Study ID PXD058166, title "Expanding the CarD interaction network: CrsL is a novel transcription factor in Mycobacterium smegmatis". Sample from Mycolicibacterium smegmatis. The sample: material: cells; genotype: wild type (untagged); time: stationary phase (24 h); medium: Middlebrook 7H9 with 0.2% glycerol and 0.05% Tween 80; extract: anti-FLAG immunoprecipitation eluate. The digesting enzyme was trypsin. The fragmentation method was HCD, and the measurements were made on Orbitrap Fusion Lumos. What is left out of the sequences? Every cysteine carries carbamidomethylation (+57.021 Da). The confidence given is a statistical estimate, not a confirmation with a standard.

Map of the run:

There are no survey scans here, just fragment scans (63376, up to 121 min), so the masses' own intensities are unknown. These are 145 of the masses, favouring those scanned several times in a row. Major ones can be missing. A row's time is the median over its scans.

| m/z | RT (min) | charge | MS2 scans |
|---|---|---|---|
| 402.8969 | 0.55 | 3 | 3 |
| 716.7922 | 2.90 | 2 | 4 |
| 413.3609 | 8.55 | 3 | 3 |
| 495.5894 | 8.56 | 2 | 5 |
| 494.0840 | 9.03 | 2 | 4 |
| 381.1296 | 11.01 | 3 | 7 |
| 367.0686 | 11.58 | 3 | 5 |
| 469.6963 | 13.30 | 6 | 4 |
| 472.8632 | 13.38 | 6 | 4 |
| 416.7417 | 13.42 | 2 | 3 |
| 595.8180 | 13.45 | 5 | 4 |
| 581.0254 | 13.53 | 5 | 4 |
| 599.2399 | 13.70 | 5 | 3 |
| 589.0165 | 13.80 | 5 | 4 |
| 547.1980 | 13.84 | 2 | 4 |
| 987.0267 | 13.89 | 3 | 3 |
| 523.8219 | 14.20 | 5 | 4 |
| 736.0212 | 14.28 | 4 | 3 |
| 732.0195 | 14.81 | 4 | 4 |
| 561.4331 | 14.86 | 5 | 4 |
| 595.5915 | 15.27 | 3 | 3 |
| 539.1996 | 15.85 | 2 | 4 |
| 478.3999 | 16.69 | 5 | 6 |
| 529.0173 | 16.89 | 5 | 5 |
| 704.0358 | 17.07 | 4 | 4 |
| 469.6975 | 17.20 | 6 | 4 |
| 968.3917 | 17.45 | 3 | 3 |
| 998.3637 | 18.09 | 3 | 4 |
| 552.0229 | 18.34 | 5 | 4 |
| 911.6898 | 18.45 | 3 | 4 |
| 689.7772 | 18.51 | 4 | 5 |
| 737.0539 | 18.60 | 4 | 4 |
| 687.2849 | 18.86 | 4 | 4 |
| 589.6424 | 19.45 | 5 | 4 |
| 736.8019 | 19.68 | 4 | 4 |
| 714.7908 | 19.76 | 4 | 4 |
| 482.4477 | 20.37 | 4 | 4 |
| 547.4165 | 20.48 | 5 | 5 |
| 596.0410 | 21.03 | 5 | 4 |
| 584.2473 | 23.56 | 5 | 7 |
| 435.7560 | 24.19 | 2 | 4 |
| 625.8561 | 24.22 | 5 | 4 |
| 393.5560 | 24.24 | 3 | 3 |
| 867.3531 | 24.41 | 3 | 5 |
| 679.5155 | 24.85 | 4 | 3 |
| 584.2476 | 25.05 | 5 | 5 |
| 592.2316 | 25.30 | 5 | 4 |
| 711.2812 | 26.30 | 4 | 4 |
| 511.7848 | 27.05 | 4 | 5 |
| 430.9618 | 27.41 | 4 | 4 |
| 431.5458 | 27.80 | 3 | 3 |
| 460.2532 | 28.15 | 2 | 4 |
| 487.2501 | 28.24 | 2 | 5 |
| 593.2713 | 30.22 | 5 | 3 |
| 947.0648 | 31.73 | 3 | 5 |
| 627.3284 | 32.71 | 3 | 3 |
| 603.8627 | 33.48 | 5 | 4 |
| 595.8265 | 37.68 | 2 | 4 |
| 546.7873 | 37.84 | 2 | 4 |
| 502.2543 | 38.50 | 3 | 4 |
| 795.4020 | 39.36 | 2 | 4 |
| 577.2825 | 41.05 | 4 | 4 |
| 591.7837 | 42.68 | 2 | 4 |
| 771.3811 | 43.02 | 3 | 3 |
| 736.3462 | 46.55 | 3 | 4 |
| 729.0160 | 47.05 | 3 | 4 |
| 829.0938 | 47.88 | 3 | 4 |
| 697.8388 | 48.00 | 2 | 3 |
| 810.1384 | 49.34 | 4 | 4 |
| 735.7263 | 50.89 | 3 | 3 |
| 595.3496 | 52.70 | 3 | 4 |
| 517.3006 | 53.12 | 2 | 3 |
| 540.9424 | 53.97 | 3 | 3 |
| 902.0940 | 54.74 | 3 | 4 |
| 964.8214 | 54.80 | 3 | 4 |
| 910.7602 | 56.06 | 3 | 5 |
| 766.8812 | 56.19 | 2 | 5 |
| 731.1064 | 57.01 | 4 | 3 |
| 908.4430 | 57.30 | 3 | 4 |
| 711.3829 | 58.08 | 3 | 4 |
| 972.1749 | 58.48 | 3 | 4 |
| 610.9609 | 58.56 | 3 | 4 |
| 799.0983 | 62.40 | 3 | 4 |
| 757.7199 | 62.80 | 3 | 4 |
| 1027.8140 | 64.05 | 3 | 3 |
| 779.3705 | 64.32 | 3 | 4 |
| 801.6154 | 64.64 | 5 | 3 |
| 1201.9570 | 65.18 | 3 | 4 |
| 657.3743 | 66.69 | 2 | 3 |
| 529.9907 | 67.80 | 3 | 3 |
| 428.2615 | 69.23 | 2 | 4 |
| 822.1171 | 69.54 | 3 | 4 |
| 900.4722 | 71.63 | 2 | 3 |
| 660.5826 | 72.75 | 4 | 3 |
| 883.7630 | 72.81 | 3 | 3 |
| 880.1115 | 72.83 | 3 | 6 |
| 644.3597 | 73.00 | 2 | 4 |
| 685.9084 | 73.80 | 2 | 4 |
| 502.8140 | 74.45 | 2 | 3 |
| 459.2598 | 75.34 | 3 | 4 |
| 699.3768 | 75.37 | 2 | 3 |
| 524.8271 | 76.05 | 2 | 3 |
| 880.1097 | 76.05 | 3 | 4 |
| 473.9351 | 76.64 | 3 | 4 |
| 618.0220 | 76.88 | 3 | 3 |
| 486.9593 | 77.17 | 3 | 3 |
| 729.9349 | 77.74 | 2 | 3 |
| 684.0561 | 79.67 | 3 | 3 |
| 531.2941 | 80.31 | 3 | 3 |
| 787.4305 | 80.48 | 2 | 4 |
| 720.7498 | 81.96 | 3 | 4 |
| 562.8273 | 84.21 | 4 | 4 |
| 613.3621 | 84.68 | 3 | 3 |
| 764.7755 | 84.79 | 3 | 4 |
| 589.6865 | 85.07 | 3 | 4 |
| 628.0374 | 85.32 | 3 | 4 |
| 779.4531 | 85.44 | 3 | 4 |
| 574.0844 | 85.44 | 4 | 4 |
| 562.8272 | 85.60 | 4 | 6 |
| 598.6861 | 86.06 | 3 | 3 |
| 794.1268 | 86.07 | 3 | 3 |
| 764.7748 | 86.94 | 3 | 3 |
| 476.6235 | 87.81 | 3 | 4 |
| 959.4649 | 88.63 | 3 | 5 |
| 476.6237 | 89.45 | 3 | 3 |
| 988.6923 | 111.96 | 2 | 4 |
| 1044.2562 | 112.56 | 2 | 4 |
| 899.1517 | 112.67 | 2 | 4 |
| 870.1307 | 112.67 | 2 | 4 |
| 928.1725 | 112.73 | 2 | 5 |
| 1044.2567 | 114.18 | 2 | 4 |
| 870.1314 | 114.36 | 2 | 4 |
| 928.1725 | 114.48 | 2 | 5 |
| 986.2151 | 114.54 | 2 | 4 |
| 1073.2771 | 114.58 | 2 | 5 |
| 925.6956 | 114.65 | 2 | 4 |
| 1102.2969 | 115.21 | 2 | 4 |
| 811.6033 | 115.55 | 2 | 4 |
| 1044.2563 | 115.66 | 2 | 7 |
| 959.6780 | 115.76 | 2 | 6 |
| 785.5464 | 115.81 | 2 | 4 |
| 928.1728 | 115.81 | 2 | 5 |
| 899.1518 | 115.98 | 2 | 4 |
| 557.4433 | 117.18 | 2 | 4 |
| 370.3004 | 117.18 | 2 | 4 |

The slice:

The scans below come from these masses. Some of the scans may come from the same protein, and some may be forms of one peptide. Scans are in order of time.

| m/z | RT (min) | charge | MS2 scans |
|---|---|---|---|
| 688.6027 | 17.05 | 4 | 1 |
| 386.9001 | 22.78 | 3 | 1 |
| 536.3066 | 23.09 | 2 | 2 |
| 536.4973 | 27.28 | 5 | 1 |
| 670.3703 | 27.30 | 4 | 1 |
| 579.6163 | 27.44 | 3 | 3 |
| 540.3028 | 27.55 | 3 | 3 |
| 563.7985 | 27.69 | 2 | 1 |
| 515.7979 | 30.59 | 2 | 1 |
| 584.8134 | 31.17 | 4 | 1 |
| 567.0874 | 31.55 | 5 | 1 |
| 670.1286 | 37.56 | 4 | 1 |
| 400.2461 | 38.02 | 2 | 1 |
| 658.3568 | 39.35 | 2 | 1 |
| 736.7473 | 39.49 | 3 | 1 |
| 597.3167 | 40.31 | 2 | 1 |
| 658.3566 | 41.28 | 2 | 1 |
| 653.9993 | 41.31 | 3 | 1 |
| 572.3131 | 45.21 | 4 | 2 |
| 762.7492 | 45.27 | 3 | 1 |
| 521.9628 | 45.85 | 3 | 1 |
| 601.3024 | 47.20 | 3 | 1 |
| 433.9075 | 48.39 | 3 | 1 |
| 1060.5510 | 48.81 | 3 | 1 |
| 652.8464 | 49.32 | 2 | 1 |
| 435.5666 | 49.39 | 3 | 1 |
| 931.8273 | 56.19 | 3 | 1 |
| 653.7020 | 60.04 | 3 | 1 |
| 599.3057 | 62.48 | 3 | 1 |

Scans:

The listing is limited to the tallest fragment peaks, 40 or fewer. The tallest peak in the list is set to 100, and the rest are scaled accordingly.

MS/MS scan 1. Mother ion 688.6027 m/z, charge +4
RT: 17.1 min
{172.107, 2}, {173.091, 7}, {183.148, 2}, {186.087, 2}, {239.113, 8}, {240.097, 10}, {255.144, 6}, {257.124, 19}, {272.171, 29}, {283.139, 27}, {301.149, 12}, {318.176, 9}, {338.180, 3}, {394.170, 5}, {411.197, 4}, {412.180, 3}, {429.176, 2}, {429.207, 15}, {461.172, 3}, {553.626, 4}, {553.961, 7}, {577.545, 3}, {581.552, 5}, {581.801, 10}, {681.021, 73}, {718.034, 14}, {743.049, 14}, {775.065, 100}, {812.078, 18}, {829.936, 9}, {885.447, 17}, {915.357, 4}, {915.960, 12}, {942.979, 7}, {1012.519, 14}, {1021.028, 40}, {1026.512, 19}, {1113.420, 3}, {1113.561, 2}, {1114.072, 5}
Candidate peptides:
* TAQQPGQPLGDTEQQPRPAPRPEPR (90%)
Matched peaks: y21³⁺ 775.065; y18³⁺ 681.021; y18²⁺ 1021.028; y2 272.171; b3-H2O 283.139; int(QQ) 257.124; b4 429.207; y18-NH3²⁺ 1012.519; b3 301.149; y16²⁺ 915.960; y14²⁺ 829.936; b2 173.091; y14³⁺ 13C 553.961; y2-NH3 255.144; y20²⁺ 13C 1114.072; y14³⁺ 553.626; b4-H2O 411.197; b4-NH3 412.180; y20²⁺ 1113.561; int(GQ) 186.087

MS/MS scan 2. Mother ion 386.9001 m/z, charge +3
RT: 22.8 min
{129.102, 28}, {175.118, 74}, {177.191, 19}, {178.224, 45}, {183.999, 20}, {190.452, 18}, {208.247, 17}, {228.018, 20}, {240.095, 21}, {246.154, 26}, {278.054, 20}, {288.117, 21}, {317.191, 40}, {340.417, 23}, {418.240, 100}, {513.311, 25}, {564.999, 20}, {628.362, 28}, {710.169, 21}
Candidate peptides:
* KVSAELLTAAR (99%)
Matched peaks: y4 418.240; y1 175.118; y3 317.191; b6 628.362; y2 246.154; y5-H2O 513.311; int(SAE) 288.117

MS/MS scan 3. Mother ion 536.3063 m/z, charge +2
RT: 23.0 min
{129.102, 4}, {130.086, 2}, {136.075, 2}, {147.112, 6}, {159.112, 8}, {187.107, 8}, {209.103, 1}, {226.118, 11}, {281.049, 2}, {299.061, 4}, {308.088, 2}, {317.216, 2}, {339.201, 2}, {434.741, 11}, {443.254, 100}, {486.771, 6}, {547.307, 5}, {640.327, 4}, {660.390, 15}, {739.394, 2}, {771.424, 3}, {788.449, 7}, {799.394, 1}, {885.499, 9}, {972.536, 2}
Candidate peptides:
* VSPQLTEAVK (99%)
Matched peaks: y8²⁺ 443.254; y6 660.390; y8-NH3²⁺ 434.741; int(PQ) 226.118; y8 885.499; b2 187.107; a2 159.112; y7 788.449; y9²⁺ 486.771; y1 147.112; y5 547.307; y1-H2O 129.102; int(PQLTEA) 640.327; y7-NH3 771.424; y3 317.216; y9 972.536; int(PQL) 339.201; y1-NH3 130.086

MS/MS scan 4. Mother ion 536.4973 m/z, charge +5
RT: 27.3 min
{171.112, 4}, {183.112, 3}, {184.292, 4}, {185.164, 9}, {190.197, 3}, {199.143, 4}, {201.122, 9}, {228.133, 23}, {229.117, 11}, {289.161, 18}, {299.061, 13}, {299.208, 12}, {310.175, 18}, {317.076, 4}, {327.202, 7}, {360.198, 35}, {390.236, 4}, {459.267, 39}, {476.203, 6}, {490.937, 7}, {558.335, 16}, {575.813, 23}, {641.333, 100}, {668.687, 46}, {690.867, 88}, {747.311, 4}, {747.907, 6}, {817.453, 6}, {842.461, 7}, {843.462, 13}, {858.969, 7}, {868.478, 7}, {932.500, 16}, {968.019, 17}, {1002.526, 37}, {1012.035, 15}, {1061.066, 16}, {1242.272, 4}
Candidate peptides:
* ITKREPAVAGDRPELTEASVVVAGGR (90%)
Matched peaks: y5 459.267; b19-H2O²⁺ 1002.526; y4 360.198; int(VAG) 228.133; y3 289.161; b18²⁺ 968.019; b17²⁺ 932.500; y6 558.335; b20²⁺ 1061.066; int(VVAG) 327.202; b16-H2O²⁺ 858.969; b15²⁺ 817.453

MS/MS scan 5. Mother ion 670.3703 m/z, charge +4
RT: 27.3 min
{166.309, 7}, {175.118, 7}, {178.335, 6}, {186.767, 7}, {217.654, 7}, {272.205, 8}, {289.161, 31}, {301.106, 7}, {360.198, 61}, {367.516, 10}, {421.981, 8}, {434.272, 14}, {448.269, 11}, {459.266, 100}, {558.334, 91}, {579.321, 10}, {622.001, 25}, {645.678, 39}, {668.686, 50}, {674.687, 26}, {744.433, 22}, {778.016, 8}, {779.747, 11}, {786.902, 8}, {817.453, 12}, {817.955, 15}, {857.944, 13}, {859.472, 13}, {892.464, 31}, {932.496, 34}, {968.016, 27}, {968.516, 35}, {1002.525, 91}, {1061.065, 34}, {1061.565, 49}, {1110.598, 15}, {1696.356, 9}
The same neutral mass as scan 4, at another charge and at about the same time. Recurring here: that scan's b15²⁺, b17²⁺, b18²⁺, b20²⁺, y3, y4, y5 and y6.
Candidate peptides:
* ITKREPAVAGDRPELTEASVVVAGGR (90%)
Matched peaks: y5 459.266; y6 558.334; b19-H2O²⁺ 1002.525; y4 360.198; b20²⁺ 13C 1061.565; b18³⁺ 645.678; y20-H2O²⁺ 968.516; b17²⁺ 932.496; b20²⁺ 1061.065; y3 289.161; y18²⁺ 892.464; b18²⁺ 968.016; b19³⁺ 674.687; b17³⁺ 622.001; y8 744.433; b15²⁺ 13C 817.955; b21²⁺ 1110.598; b15²⁺ 817.453; b8²⁺ 448.269; y1 175.118

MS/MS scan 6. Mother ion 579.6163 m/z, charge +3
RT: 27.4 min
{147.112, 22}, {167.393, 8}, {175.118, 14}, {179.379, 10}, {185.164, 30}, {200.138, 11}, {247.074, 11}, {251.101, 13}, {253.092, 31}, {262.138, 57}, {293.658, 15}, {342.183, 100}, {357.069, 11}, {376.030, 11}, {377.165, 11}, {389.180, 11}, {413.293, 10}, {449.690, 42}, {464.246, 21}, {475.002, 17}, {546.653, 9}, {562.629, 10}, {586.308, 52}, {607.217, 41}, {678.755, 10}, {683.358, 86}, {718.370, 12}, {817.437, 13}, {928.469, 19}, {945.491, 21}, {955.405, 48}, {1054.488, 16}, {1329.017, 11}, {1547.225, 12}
Candidate peptides:
* ATGHITDSGDVPPWQR (90%)
Matched peaks: y5²⁺ 342.183; y5 683.358; y4 586.308; b10 955.405; b11 1054.488; y4²⁺ 293.658; y1 175.118

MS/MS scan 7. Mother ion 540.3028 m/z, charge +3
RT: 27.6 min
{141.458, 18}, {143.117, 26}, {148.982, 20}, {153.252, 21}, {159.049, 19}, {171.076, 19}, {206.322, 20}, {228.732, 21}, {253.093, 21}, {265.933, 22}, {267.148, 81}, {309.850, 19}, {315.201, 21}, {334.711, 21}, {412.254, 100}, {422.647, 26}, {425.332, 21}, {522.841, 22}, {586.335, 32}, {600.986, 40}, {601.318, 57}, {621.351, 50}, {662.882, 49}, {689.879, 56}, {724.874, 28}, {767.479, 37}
Candidate peptides:
* FFTGQVTAAGKVPPAK (90%)
Matched peaks: y4 412.254; a2 267.148; y14²⁺ 662.882; y8 767.479; y3 315.201

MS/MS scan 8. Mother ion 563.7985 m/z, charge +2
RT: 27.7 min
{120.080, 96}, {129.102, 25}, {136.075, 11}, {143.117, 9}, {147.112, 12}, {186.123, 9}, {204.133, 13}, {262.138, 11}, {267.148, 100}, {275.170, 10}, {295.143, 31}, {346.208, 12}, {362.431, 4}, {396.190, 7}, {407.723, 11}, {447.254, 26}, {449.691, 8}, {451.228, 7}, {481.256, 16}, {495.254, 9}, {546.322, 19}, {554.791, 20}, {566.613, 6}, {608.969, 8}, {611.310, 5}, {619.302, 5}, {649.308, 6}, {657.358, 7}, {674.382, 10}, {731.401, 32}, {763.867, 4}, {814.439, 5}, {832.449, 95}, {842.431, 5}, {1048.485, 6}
Candidate peptides:
* FFTGQVTAAGK (99%)
Matched peaks: a2 267.148; imm(F) 120.080; y9 832.449; y8 731.401; b2 295.143; y5 447.254; y1-H2O 129.102; precursor-H2O²⁺ 554.791; y6 546.322; y10-H2O²⁺ 481.256; y2 204.133; y4 346.208; y1 147.112; y9-H2O²⁺ 407.723; y3 275.170; y7 674.382; y2-H2O 186.123; b3 396.190; y7-NH3 657.358; y9-H2O 814.439

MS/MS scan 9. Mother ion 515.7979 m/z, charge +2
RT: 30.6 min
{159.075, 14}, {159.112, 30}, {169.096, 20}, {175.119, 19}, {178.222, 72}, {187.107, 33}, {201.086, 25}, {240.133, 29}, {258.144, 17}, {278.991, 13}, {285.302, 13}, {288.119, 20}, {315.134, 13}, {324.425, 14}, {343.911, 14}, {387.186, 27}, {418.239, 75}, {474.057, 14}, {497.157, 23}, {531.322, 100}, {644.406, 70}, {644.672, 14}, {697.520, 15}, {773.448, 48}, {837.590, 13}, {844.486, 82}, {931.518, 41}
Candidate peptides:
* VSAELLTAAR (99%)
Matched peaks: y5 531.322; y8 844.486; y4 418.239; y6 644.406; y7 773.448; y9 931.518; b2 187.107; a2 159.112; b3-H2O 240.133; b4 387.186; int(AE) 201.086; int(SAE) 288.119; b2-H2O 169.096; y1 175.119; b3 258.144; int(SA) 159.075

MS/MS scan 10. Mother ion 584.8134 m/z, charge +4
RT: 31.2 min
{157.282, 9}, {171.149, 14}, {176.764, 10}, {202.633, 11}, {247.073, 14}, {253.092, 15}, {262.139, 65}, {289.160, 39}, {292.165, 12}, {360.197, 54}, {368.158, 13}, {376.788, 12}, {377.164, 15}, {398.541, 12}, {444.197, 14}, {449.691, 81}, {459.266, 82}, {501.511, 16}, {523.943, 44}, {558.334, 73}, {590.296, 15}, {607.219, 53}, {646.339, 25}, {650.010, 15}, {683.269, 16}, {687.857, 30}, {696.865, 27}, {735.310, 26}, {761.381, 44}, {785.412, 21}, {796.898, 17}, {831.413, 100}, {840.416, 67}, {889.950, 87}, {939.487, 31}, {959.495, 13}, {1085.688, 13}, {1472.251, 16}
Relative to scan 4, this peptide measures about 342.23 Da lighter. The peaks in common include scan 4's y3, y4, y5 and y6. Moved by the same mass, divided by the ion's charge: scan 4's b15²⁺ to 646.339 (b12²⁺ here), b17²⁺ to 761.381 (b14²⁺ here), b18²⁺ to 796.898 (b15²⁺ here), b20²⁺ to 889.950 (b17²⁺ here).
Candidate peptides:
* REPAVAGDRPELTEASVVVAGGR (90%)
Matched peaks: b16-H2O²⁺ 831.413; b17²⁺ 889.950; y5 459.266; y6 558.334; b16²⁺ 840.416; y4 360.197; b14²⁺ 761.381; y3 289.160; b18²⁺ 939.487; b13-H2O²⁺ 687.857; b13²⁺ 696.865; b12²⁺ 646.339; b15²⁺ 796.898

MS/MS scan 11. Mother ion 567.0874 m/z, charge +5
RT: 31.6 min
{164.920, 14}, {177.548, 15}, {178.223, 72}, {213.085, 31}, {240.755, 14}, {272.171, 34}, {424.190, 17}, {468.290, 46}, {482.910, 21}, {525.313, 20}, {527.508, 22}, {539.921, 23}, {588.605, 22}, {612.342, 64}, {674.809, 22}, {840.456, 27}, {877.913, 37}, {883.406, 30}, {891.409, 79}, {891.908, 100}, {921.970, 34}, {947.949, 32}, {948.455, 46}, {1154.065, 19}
Candidate peptides:
* QEPRPEHRTEAYASELPDLSGPVPR (90%)
Matched peaks: b15²⁺ 13C 891.908; b15²⁺ 891.409; y6 612.342; y4 468.290; b16²⁺ 13C 948.455; y2 272.171; b16²⁺ 947.949; y8 840.456; y5 525.313

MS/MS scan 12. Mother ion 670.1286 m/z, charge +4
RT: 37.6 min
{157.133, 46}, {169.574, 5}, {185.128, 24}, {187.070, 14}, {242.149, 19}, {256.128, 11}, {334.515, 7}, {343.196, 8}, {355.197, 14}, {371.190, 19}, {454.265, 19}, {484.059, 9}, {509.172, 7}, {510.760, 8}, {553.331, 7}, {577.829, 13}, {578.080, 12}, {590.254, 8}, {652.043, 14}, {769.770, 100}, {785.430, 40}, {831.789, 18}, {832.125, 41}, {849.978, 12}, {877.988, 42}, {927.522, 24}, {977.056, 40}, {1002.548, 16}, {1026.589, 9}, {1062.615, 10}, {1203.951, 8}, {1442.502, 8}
Candidate peptides:
* ALGEPSAVVVGKPGTAAGLTDGLKAAGAAK (90%)
Matched peaks: y26³⁺ 769.770; a2 157.133; y20²⁺ 877.988; y28³⁺ 13C 832.125; y22²⁺ 977.056; y18²⁺ 785.430; y21²⁺ 927.522; b2 185.128; int(PSAVV) 454.265; b3 242.149; b4 371.190; y28³⁺ 831.789; y11 1002.548; int(GE) 187.070; int(PSAV) 355.197; y13-H2O²⁺ 577.829; int(PSA) 256.128; y23²⁺ 1026.589; a4 343.196; int(PSAVVV) 553.331

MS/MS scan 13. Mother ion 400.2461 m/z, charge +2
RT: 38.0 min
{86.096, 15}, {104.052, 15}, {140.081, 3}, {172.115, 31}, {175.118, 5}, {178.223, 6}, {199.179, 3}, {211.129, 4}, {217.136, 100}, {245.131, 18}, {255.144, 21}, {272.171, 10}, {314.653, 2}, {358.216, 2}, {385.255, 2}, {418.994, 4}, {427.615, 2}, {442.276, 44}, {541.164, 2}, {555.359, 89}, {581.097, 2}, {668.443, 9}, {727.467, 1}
Candidate peptides:
* MIIGIPR (98%)
Matched peaks: a2 217.136; y5 555.359; y4 442.276; y2-NH3 255.144; b2 245.131; imm(L/I) 86.096; imm(M) 104.052; y2 272.171; y6 668.443; y1 175.118; y3 385.255; b3 358.216

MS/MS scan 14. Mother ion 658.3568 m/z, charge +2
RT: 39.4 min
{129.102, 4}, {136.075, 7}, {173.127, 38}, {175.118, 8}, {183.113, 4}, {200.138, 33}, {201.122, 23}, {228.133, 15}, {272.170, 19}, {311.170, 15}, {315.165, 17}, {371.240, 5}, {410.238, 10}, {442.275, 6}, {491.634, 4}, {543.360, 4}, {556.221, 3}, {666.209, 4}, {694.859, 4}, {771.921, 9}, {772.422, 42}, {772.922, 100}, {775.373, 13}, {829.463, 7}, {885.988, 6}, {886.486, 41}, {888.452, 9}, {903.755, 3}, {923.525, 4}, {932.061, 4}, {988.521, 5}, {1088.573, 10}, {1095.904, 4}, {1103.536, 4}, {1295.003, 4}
Candidate peptides:
* NITVLAM(+15.99)DAVPR (99%)
Matched peaks: a2 200.138; y2 272.170; b3-H2O 311.170; b2 228.133; y7 775.373; b4-H2O 410.238; y10 1088.573; y8 888.452; y1 175.118; y4 442.275; y3 371.240; y9-CH4SO 923.525

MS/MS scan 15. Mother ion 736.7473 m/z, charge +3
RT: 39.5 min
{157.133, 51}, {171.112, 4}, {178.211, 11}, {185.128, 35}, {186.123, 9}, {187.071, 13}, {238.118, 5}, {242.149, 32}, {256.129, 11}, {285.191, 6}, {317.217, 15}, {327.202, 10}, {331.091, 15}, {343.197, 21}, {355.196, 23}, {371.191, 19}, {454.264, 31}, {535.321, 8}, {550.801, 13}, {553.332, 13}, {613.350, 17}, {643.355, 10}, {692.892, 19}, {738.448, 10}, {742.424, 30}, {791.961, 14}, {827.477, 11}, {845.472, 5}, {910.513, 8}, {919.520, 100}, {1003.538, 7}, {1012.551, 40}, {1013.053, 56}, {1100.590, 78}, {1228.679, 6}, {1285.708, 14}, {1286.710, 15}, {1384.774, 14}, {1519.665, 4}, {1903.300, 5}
Relative to scan 12, the neutral mass is about 469.27 Da lighter. Recurring here: scan 12's b2, b3 and b4. Moved by the same mass, divided by the ion's charge: scan 12's y18²⁺ to 550.801 (y12²⁺ here), y20²⁺ to 643.355 (y14²⁺ here), y21²⁺ to 692.892 (y15²⁺ here), y22²⁺ to 742.424 (y16²⁺ here), y23²⁺ to 791.961 (y17²⁺ here).
Candidate peptides:
* ALGEPSAVVVGKPGTAAGLTDGLK (99%)
Matched peaks: y20²⁺ 919.520; y12 1100.590; y22²⁺ 13C 1013.053; a2 157.133; y22²⁺ 1012.551; b2 185.128; b3 242.149; int(PSAVV) 454.264; y16²⁺ 742.424; int(PSAV) 355.196; y7-H2O²⁺ 343.197; b4 371.191; y15²⁺ 692.892; y3 317.217; y14 13C 1286.710; y15 1384.774; y17²⁺ 791.961; y14 1285.708; y12²⁺ 550.801; int(GE) 187.071; int(PSAVVV) 553.332; int(PSA) 256.129; y18²⁺ 827.477; y14²⁺ 643.355; int(GK) 186.123; y20-H2O²⁺ 910.513; y11 1003.538; int(VGK) 285.191; y13 1228.679; y9 845.472; int(PSA-H2O) 238.118; int(LG) 171.112

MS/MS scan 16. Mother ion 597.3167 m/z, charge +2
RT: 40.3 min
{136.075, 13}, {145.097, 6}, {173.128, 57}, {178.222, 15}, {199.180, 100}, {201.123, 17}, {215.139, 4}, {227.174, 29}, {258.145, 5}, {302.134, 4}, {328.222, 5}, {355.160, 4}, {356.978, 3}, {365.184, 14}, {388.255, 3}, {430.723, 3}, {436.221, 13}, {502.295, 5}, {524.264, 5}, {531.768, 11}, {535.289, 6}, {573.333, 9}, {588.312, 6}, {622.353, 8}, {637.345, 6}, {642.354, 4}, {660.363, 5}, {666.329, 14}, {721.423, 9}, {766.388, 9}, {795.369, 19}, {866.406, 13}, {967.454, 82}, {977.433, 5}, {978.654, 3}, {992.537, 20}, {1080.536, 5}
Candidate peptides:
* IITAEMVASMK (99%)
Matched peaks: a2 199.180; y9 967.454; b2 227.174; y7 795.369; y6 666.329; y3 365.184; y8 866.406; y4 436.221; y10-H2O²⁺ 531.768; precursor-H2O²⁺ 588.312; y5 535.289; int(VAS) 258.145; y10 1080.536; b3 328.222; int(IT) 215.139; int(TAE) 302.134
Probable co-eluting peptide: HLLCLEYSTVAIQNK (3+, m/z 596.98): y4 502.295; b4 524.264; y5 573.333; b5 637.345; b6 766.388

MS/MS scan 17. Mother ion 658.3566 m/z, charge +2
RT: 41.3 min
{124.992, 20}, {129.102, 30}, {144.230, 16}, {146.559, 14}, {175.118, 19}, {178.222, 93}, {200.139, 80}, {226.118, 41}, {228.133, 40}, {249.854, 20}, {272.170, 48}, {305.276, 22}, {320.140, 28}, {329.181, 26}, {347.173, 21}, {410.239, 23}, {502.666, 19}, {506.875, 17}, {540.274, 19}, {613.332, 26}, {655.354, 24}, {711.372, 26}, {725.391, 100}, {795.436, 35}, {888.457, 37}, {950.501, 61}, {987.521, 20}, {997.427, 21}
Same precursor as scan 14, but 2 min later. Recurring here: scan 14's b2, y1, y2 and y8.
Candidate peptides:
* NITVLAM(+15.99)DAVPR (90%)
Matched peaks: a2 200.139; y2 272.170; b2 228.133; y8 888.457; y7-CH4SO 711.372; b3 329.181; b4-H2O 410.239; y9 987.521; y1 175.118; y5-NH3 540.274

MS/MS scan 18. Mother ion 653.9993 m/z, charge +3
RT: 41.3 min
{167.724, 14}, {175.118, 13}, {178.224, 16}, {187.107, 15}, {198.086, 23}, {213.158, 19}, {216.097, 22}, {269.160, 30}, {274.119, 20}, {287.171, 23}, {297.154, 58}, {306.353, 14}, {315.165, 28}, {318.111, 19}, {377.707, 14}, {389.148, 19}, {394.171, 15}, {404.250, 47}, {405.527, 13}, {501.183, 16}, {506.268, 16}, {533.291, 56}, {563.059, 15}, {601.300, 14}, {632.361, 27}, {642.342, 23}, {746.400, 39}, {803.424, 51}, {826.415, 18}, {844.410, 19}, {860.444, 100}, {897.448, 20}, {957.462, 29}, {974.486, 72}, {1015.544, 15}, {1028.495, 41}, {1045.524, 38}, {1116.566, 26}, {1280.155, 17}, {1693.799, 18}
Candidate peptides:
* AGSVIVDMAAANGGNVEGTVK (99%)
Matched peaks: y9 860.444; y10 974.486; b4-H2O 297.154; y5 533.291; y8 803.424; y4 404.250; y11-NH3 1028.495; y7 746.400; y11 1045.524; y10-NH3 957.462; b4 315.165; y6 632.361; y12 1116.566; b3-H2O 198.086; a4 287.171; b7 642.342; b3 216.097; b10-H2O 897.448; int(MAA) 274.119; int(DMAA) 389.148; int(VI) 213.158; int(DMA) 318.111; b9-H2O 826.415; int(SV) 187.107

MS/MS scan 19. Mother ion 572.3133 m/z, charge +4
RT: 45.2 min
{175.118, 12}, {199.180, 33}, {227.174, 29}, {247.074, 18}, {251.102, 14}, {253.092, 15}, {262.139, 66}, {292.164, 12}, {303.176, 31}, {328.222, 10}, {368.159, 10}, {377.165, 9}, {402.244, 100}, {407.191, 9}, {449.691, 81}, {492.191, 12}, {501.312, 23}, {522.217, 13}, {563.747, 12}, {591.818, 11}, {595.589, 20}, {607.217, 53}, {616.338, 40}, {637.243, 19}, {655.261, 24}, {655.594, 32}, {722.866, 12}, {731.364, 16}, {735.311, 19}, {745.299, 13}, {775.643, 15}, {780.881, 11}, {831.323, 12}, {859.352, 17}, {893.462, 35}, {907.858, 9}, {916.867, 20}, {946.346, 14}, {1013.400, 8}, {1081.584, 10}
Candidate peptides:
* LLTPEKDGKVVLDFDDVVQR (90%)
Matched peaks: y3 402.244; y5 616.338; b16²⁺ 893.462; a2 199.180; y2 303.176; b2 227.174; y4 501.312; y6 731.364; y1 175.118; b3 328.222

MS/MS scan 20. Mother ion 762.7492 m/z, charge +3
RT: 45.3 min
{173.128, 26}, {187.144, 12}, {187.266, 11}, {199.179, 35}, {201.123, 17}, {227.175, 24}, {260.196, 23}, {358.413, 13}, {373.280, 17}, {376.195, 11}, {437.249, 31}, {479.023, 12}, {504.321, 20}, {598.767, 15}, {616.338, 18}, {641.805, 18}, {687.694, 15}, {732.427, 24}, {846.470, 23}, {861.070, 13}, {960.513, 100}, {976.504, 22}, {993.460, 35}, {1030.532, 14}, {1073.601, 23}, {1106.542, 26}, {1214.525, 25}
Candidate peptides:
* LLTPEKDGKVVLDFDDVVQR (60%)
* something unlisted (40%)
Matched peaks: y8 993.460; a2 199.179; y9 1106.542; b2 227.175; y5 616.338; y18²⁺ 1030.532

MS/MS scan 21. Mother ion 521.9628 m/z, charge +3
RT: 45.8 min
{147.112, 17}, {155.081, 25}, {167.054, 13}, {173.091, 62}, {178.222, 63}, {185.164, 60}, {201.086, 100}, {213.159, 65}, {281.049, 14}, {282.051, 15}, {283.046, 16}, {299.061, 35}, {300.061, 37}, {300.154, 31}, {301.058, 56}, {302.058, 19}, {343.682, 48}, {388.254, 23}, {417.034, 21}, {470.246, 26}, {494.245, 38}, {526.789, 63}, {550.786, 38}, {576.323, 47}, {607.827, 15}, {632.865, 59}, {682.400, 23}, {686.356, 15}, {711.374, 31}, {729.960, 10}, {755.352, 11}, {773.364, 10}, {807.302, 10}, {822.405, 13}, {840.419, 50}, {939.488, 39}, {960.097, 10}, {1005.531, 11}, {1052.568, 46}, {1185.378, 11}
Candidate peptides:
* AEVLVLVEHADGALK (99%)
Matched peaks: b2 201.086; int(VL) 213.159; y10²⁺ 526.789; a2 173.091; int(VL-CO) 185.164; y12²⁺ 632.865; y8 840.419; y11²⁺ 576.323; y10 1052.568; y9 939.488; y7 711.374; b3 300.154; y9²⁺ 470.246; y13²⁺ 682.400; y4 388.254; y1 147.112; y8-H2O 822.405

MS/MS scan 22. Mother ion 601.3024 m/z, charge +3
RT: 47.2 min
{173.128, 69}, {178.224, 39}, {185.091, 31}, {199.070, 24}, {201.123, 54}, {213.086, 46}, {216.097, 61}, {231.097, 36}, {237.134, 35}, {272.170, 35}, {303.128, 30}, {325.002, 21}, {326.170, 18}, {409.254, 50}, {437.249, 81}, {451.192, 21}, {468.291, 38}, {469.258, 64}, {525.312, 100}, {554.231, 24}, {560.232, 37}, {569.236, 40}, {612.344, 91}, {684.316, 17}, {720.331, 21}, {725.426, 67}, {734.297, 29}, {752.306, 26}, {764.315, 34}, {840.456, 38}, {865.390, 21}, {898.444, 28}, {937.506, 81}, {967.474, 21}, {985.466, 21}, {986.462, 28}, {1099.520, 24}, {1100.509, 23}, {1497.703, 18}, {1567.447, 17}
Against scan 11, this peptide measures about 1029.52 Da lighter. Recurring here: that scan's y2, y4, y5, y6 and y8.
Candidate peptides:
* TEAYASELPDLSGPVPR (99%)
Matched peaks: y5 525.312; y6 612.344; y9 937.506; int(LS-CO) 173.128; y7 725.426; y9²⁺ 469.258; int(LS) 201.123; b2-H2O 213.086; y4 468.291; y8 840.456; b2 231.097; y2 272.170; b7-H2O 734.297; b7 752.306; b8 865.390; int(LPD) 326.170

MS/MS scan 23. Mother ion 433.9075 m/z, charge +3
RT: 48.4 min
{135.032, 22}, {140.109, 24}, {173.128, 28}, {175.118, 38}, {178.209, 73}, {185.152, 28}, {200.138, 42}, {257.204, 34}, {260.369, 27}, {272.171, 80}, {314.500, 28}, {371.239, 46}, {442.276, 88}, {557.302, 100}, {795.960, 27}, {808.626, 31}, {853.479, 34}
Against scan 14, this peptide measures about 16.00 Da lighter. Shared peaks include scan 14's y1, y2, y3 and y4.
Candidate peptides:
* NITVLAMDAVPR (90%)
Matched peaks: y5 557.302; y4 442.276; y2 272.171; y3 371.239; a2 200.138; y1 175.118

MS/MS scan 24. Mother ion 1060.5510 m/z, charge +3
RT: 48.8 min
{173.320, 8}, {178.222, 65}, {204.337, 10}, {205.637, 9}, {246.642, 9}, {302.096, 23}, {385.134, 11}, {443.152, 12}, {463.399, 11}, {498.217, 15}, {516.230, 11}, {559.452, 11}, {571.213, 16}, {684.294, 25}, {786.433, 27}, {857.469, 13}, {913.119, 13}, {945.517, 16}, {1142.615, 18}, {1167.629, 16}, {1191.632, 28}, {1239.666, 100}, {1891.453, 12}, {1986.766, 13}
Candidate peptides:
* DGEITWPPPPVQVSAAPAAQPAAAAPGVKEEK (60%)
* something unlisted (40%)
Matched peaks: y26²⁺ 1239.666; y7 786.433; b6-H2O 684.294; b3 302.096; y24²⁺ 1142.615; y12 1167.629; b5-H2O 498.217; y8 857.469; b5 516.230

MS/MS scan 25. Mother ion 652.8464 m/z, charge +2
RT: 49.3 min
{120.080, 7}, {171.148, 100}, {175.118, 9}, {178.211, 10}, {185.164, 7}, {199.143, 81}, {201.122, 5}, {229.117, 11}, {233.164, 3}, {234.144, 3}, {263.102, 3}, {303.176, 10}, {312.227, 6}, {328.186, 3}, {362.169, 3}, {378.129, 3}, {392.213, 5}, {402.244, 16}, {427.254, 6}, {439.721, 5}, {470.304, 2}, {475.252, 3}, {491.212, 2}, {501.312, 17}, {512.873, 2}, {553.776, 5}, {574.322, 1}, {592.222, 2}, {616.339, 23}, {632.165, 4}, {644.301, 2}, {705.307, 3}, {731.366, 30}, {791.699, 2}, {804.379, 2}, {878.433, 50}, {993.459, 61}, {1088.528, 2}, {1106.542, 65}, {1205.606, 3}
Against scan 19, the neutral mass is about 981.55 Da lighter. Shared peaks include that scan's y1, y2, y3, y4, y5 and y6.
Candidate peptides:
* VVLDFDDVVQR (99%)
Matched peaks: a2 171.148; b2 199.143; y9 1106.542; y8 993.459; y7 878.433; y6 731.366; y5 616.339; y4 501.312; y3 402.244; int(LD) 229.117; y2 303.176; y1 175.118; imm(F) 120.080; b3 312.227; b4 427.254; y9²⁺ 553.776; int(LD-CO) 201.122; y7²⁺ 439.721; int(DF) 263.102; int(VLD) 328.186; y10 1205.606; int(DFD) 378.129; int(VLDF) 475.252; b7 804.379; int(LDFD) 491.212; y9-H2O 1088.528; b5 574.322

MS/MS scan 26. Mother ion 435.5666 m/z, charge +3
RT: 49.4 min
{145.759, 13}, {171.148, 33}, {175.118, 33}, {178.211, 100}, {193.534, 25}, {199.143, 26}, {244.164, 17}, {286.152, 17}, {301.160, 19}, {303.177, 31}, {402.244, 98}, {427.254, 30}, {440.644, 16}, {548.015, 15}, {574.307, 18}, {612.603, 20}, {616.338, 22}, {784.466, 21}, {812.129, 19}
The same neutral mass as scan 25, in a different charge state and at about the same time. Shared peaks include scan 25's b2, b4, y1, y2, y3 and y5.
Candidate peptides:
* VVLDFDDVVQR (99%)
Matched peaks: y3 402.244; y1 175.118; a2 171.148; y2 303.177; b4 427.254; b2 199.143; y5 616.338; y2-NH3 286.152

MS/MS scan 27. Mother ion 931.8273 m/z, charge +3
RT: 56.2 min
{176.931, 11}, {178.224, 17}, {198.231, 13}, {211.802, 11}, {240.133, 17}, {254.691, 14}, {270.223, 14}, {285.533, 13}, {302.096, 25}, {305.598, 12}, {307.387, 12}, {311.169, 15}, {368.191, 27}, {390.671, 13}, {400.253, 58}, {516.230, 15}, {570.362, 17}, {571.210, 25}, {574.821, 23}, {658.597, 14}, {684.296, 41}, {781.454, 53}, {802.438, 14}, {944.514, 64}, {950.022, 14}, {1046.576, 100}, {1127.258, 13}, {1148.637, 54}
Candidate peptides:
* DGEITWPPPPVQVSAAPAAQPAAAAPGVK (60%)
* something unlisted (40%)
Matched peaks: y23²⁺ 1046.576; y4 400.253; y13 1148.637; y9 781.454; b6-H2O 684.296; int(PAAQ) 368.191; b3 302.096; y13²⁺ 574.821; int(AAP) 240.133; b5 516.230; int(AAPA) 311.169

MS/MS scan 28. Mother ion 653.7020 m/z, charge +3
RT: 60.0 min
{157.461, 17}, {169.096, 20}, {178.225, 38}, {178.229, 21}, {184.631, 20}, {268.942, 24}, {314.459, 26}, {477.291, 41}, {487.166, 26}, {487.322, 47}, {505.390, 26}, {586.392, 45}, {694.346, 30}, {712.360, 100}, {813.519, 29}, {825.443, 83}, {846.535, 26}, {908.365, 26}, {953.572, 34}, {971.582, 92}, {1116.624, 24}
Candidate peptides:
* LPAQSSQLYGTNLVNLLK (90%)
Matched peaks: b7 712.360; y9 971.582; b8 825.443; y4 487.322; y5 586.392; y9-H2O²⁺ 477.291; y9-H2O 953.572; b7-H2O 694.346; y7 813.519; int(PA) 169.096

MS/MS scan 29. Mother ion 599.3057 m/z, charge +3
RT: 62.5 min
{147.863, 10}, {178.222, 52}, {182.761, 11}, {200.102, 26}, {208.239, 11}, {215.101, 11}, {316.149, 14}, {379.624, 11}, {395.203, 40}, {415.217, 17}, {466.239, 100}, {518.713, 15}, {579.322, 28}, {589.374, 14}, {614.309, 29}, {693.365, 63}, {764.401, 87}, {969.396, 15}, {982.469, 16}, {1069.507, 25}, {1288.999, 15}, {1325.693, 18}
Candidate peptides:
* AQSLDVLSSMANIAGYR (99%)
Matched peaks: y4 466.239; y7 764.401; y6 693.365; y3 395.203; b6 614.309; y5 579.322; b2 200.102; y10 1069.507; int(SLDV) 415.217; y9 982.469; int(SLD) 316.149; int(DV) 215.101

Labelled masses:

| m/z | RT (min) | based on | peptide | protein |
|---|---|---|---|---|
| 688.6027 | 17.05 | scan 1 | TAQQPGQPLGDTEQQPRPAPRPEPR | DUF3566 domain-containing protein (A0QNE2) |
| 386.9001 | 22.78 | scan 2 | KVSAELLTAAR | etfA |
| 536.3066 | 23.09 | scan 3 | VSPQLTEAVK | etfA |
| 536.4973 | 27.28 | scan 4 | ITKREPAVAGDRPELTEASVVVAGGR | etfA |
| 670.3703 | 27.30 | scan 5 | ITKREPAVAGDRPELTEASVVVAGGR | etfA |
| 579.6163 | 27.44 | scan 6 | ATGHITDSGDVPPWQR | DUF3566 domain-containing protein (A0QNE2) |
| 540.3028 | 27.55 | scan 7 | FFTGQVTAAGKVPPAK | NAD(P) transhydrogenase subunit alpha (I7FCH0) |
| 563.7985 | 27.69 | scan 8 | FFTGQVTAAGK | NAD(P) transhydrogenase subunit alpha (I7FCH0) |
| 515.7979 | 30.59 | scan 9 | VSAELLTAAR | etfA |
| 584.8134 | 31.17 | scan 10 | REPAVAGDRPELTEASVVVAGGR | etfA |
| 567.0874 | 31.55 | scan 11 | QEPRPEHRTEAYASELPDLSGPVPR | DUF3566 domain-containing protein (A0QNE2) |
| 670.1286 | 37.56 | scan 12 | ALGEPSAVVVGKPGTAAGLTDGLKAAGAAK | etfA |
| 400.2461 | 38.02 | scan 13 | MIIGIPR | NAD(P) transhydrogenase subunit alpha (I7FCH0) |
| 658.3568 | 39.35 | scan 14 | NITVLAM(+15.99)DAVPR | NAD(P) transhydrogenase subunit alpha (I7FCH0) |
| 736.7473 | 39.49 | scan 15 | ALGEPSAVVVGKPGTAAGLTDGLK | etfA |
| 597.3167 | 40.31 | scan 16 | IITAEMVASMK | NAD(P) transhydrogenase subunit alpha (I7FCH0) |
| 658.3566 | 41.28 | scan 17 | NITVLAM(+15.99)DAVPR | NAD(P) transhydrogenase subunit alpha (I7FCH0) |
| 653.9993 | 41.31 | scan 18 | AGSVIVDMAAANGGNVEGTVK | NAD(P) transhydrogenase subunit alpha (I7FCH0) |
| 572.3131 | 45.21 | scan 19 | LLTPEKDGKVVLDFDDVVQR | NAD(P) transhydrogenase subunit alpha (I7FCH0) |
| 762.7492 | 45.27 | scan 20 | LLTPEKDGKVVLDFDDVVQR (uncertain) | NAD(P) transhydrogenase subunit alpha (I7FCH0), if the peptide is right |
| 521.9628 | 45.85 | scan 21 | AEVLVLVEHADGALK | etfA |
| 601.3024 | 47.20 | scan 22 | TEAYASELPDLSGPVPR | DUF3566 domain-containing protein (A0QNE2) |
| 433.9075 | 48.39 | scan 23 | NITVLAMDAVPR | NAD(P) transhydrogenase subunit alpha (I7FCH0) |
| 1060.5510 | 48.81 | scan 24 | DGEITWPPPPVQVSAAPAAQPAAAAPGVKEEK (uncertain) | NAD(P) transhydrogenase subunit alpha (I7FCH0), if the peptide is right |
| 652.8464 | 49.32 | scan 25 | VVLDFDDVVQR | NAD(P) transhydrogenase subunit alpha (I7FCH0) |
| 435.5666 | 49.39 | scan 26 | VVLDFDDVVQR | NAD(P) transhydrogenase subunit alpha (I7FCH0) |
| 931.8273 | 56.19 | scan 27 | DGEITWPPPPVQVSAAPAAQPAAAAPGVK (uncertain) | NAD(P) transhydrogenase subunit alpha (I7FCH0), if the peptide is right |
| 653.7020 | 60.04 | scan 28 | LPAQSSQLYGTNLVNLLK | NAD(P) transhydrogenase subunit alpha (I7FCH0) |
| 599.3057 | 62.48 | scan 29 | AQSLDVLSSMANIAGYR | NAD(P) transhydrogenase subunit alpha (I7FCH0) |

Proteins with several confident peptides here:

- Scans 1, 6, 11 and 22: 4 peptides of DUF3566 domain-containing protein (MSMEG_0007, A0QNE2). These scans cover residues 38-53, 58-82 and 86-110 of its 260 residues.
- Scans 2, 3, 4, 5, 9, 10, 12, 15 and 21: 8 peptides of Electron transfer flavoprotein alpha-subunit (etfA, I7FZT6). These scans cover residues 2-57, 181-206 and 305-314 of its 318 residues.
- Scans 7, 8, 13, 14, 16, 17, 18, 19, 23, 25, 26, 28 and 29: 10 peptides of NAD(P) transhydrogenase subunit alpha (MSMEI_0106, I7FCH0). These scans cover residues 1-7, 109-120, 124-140, 152-167, 268-299 and 321-358 of its 513 residues. Scans 20, 24 and 27 may belong here too.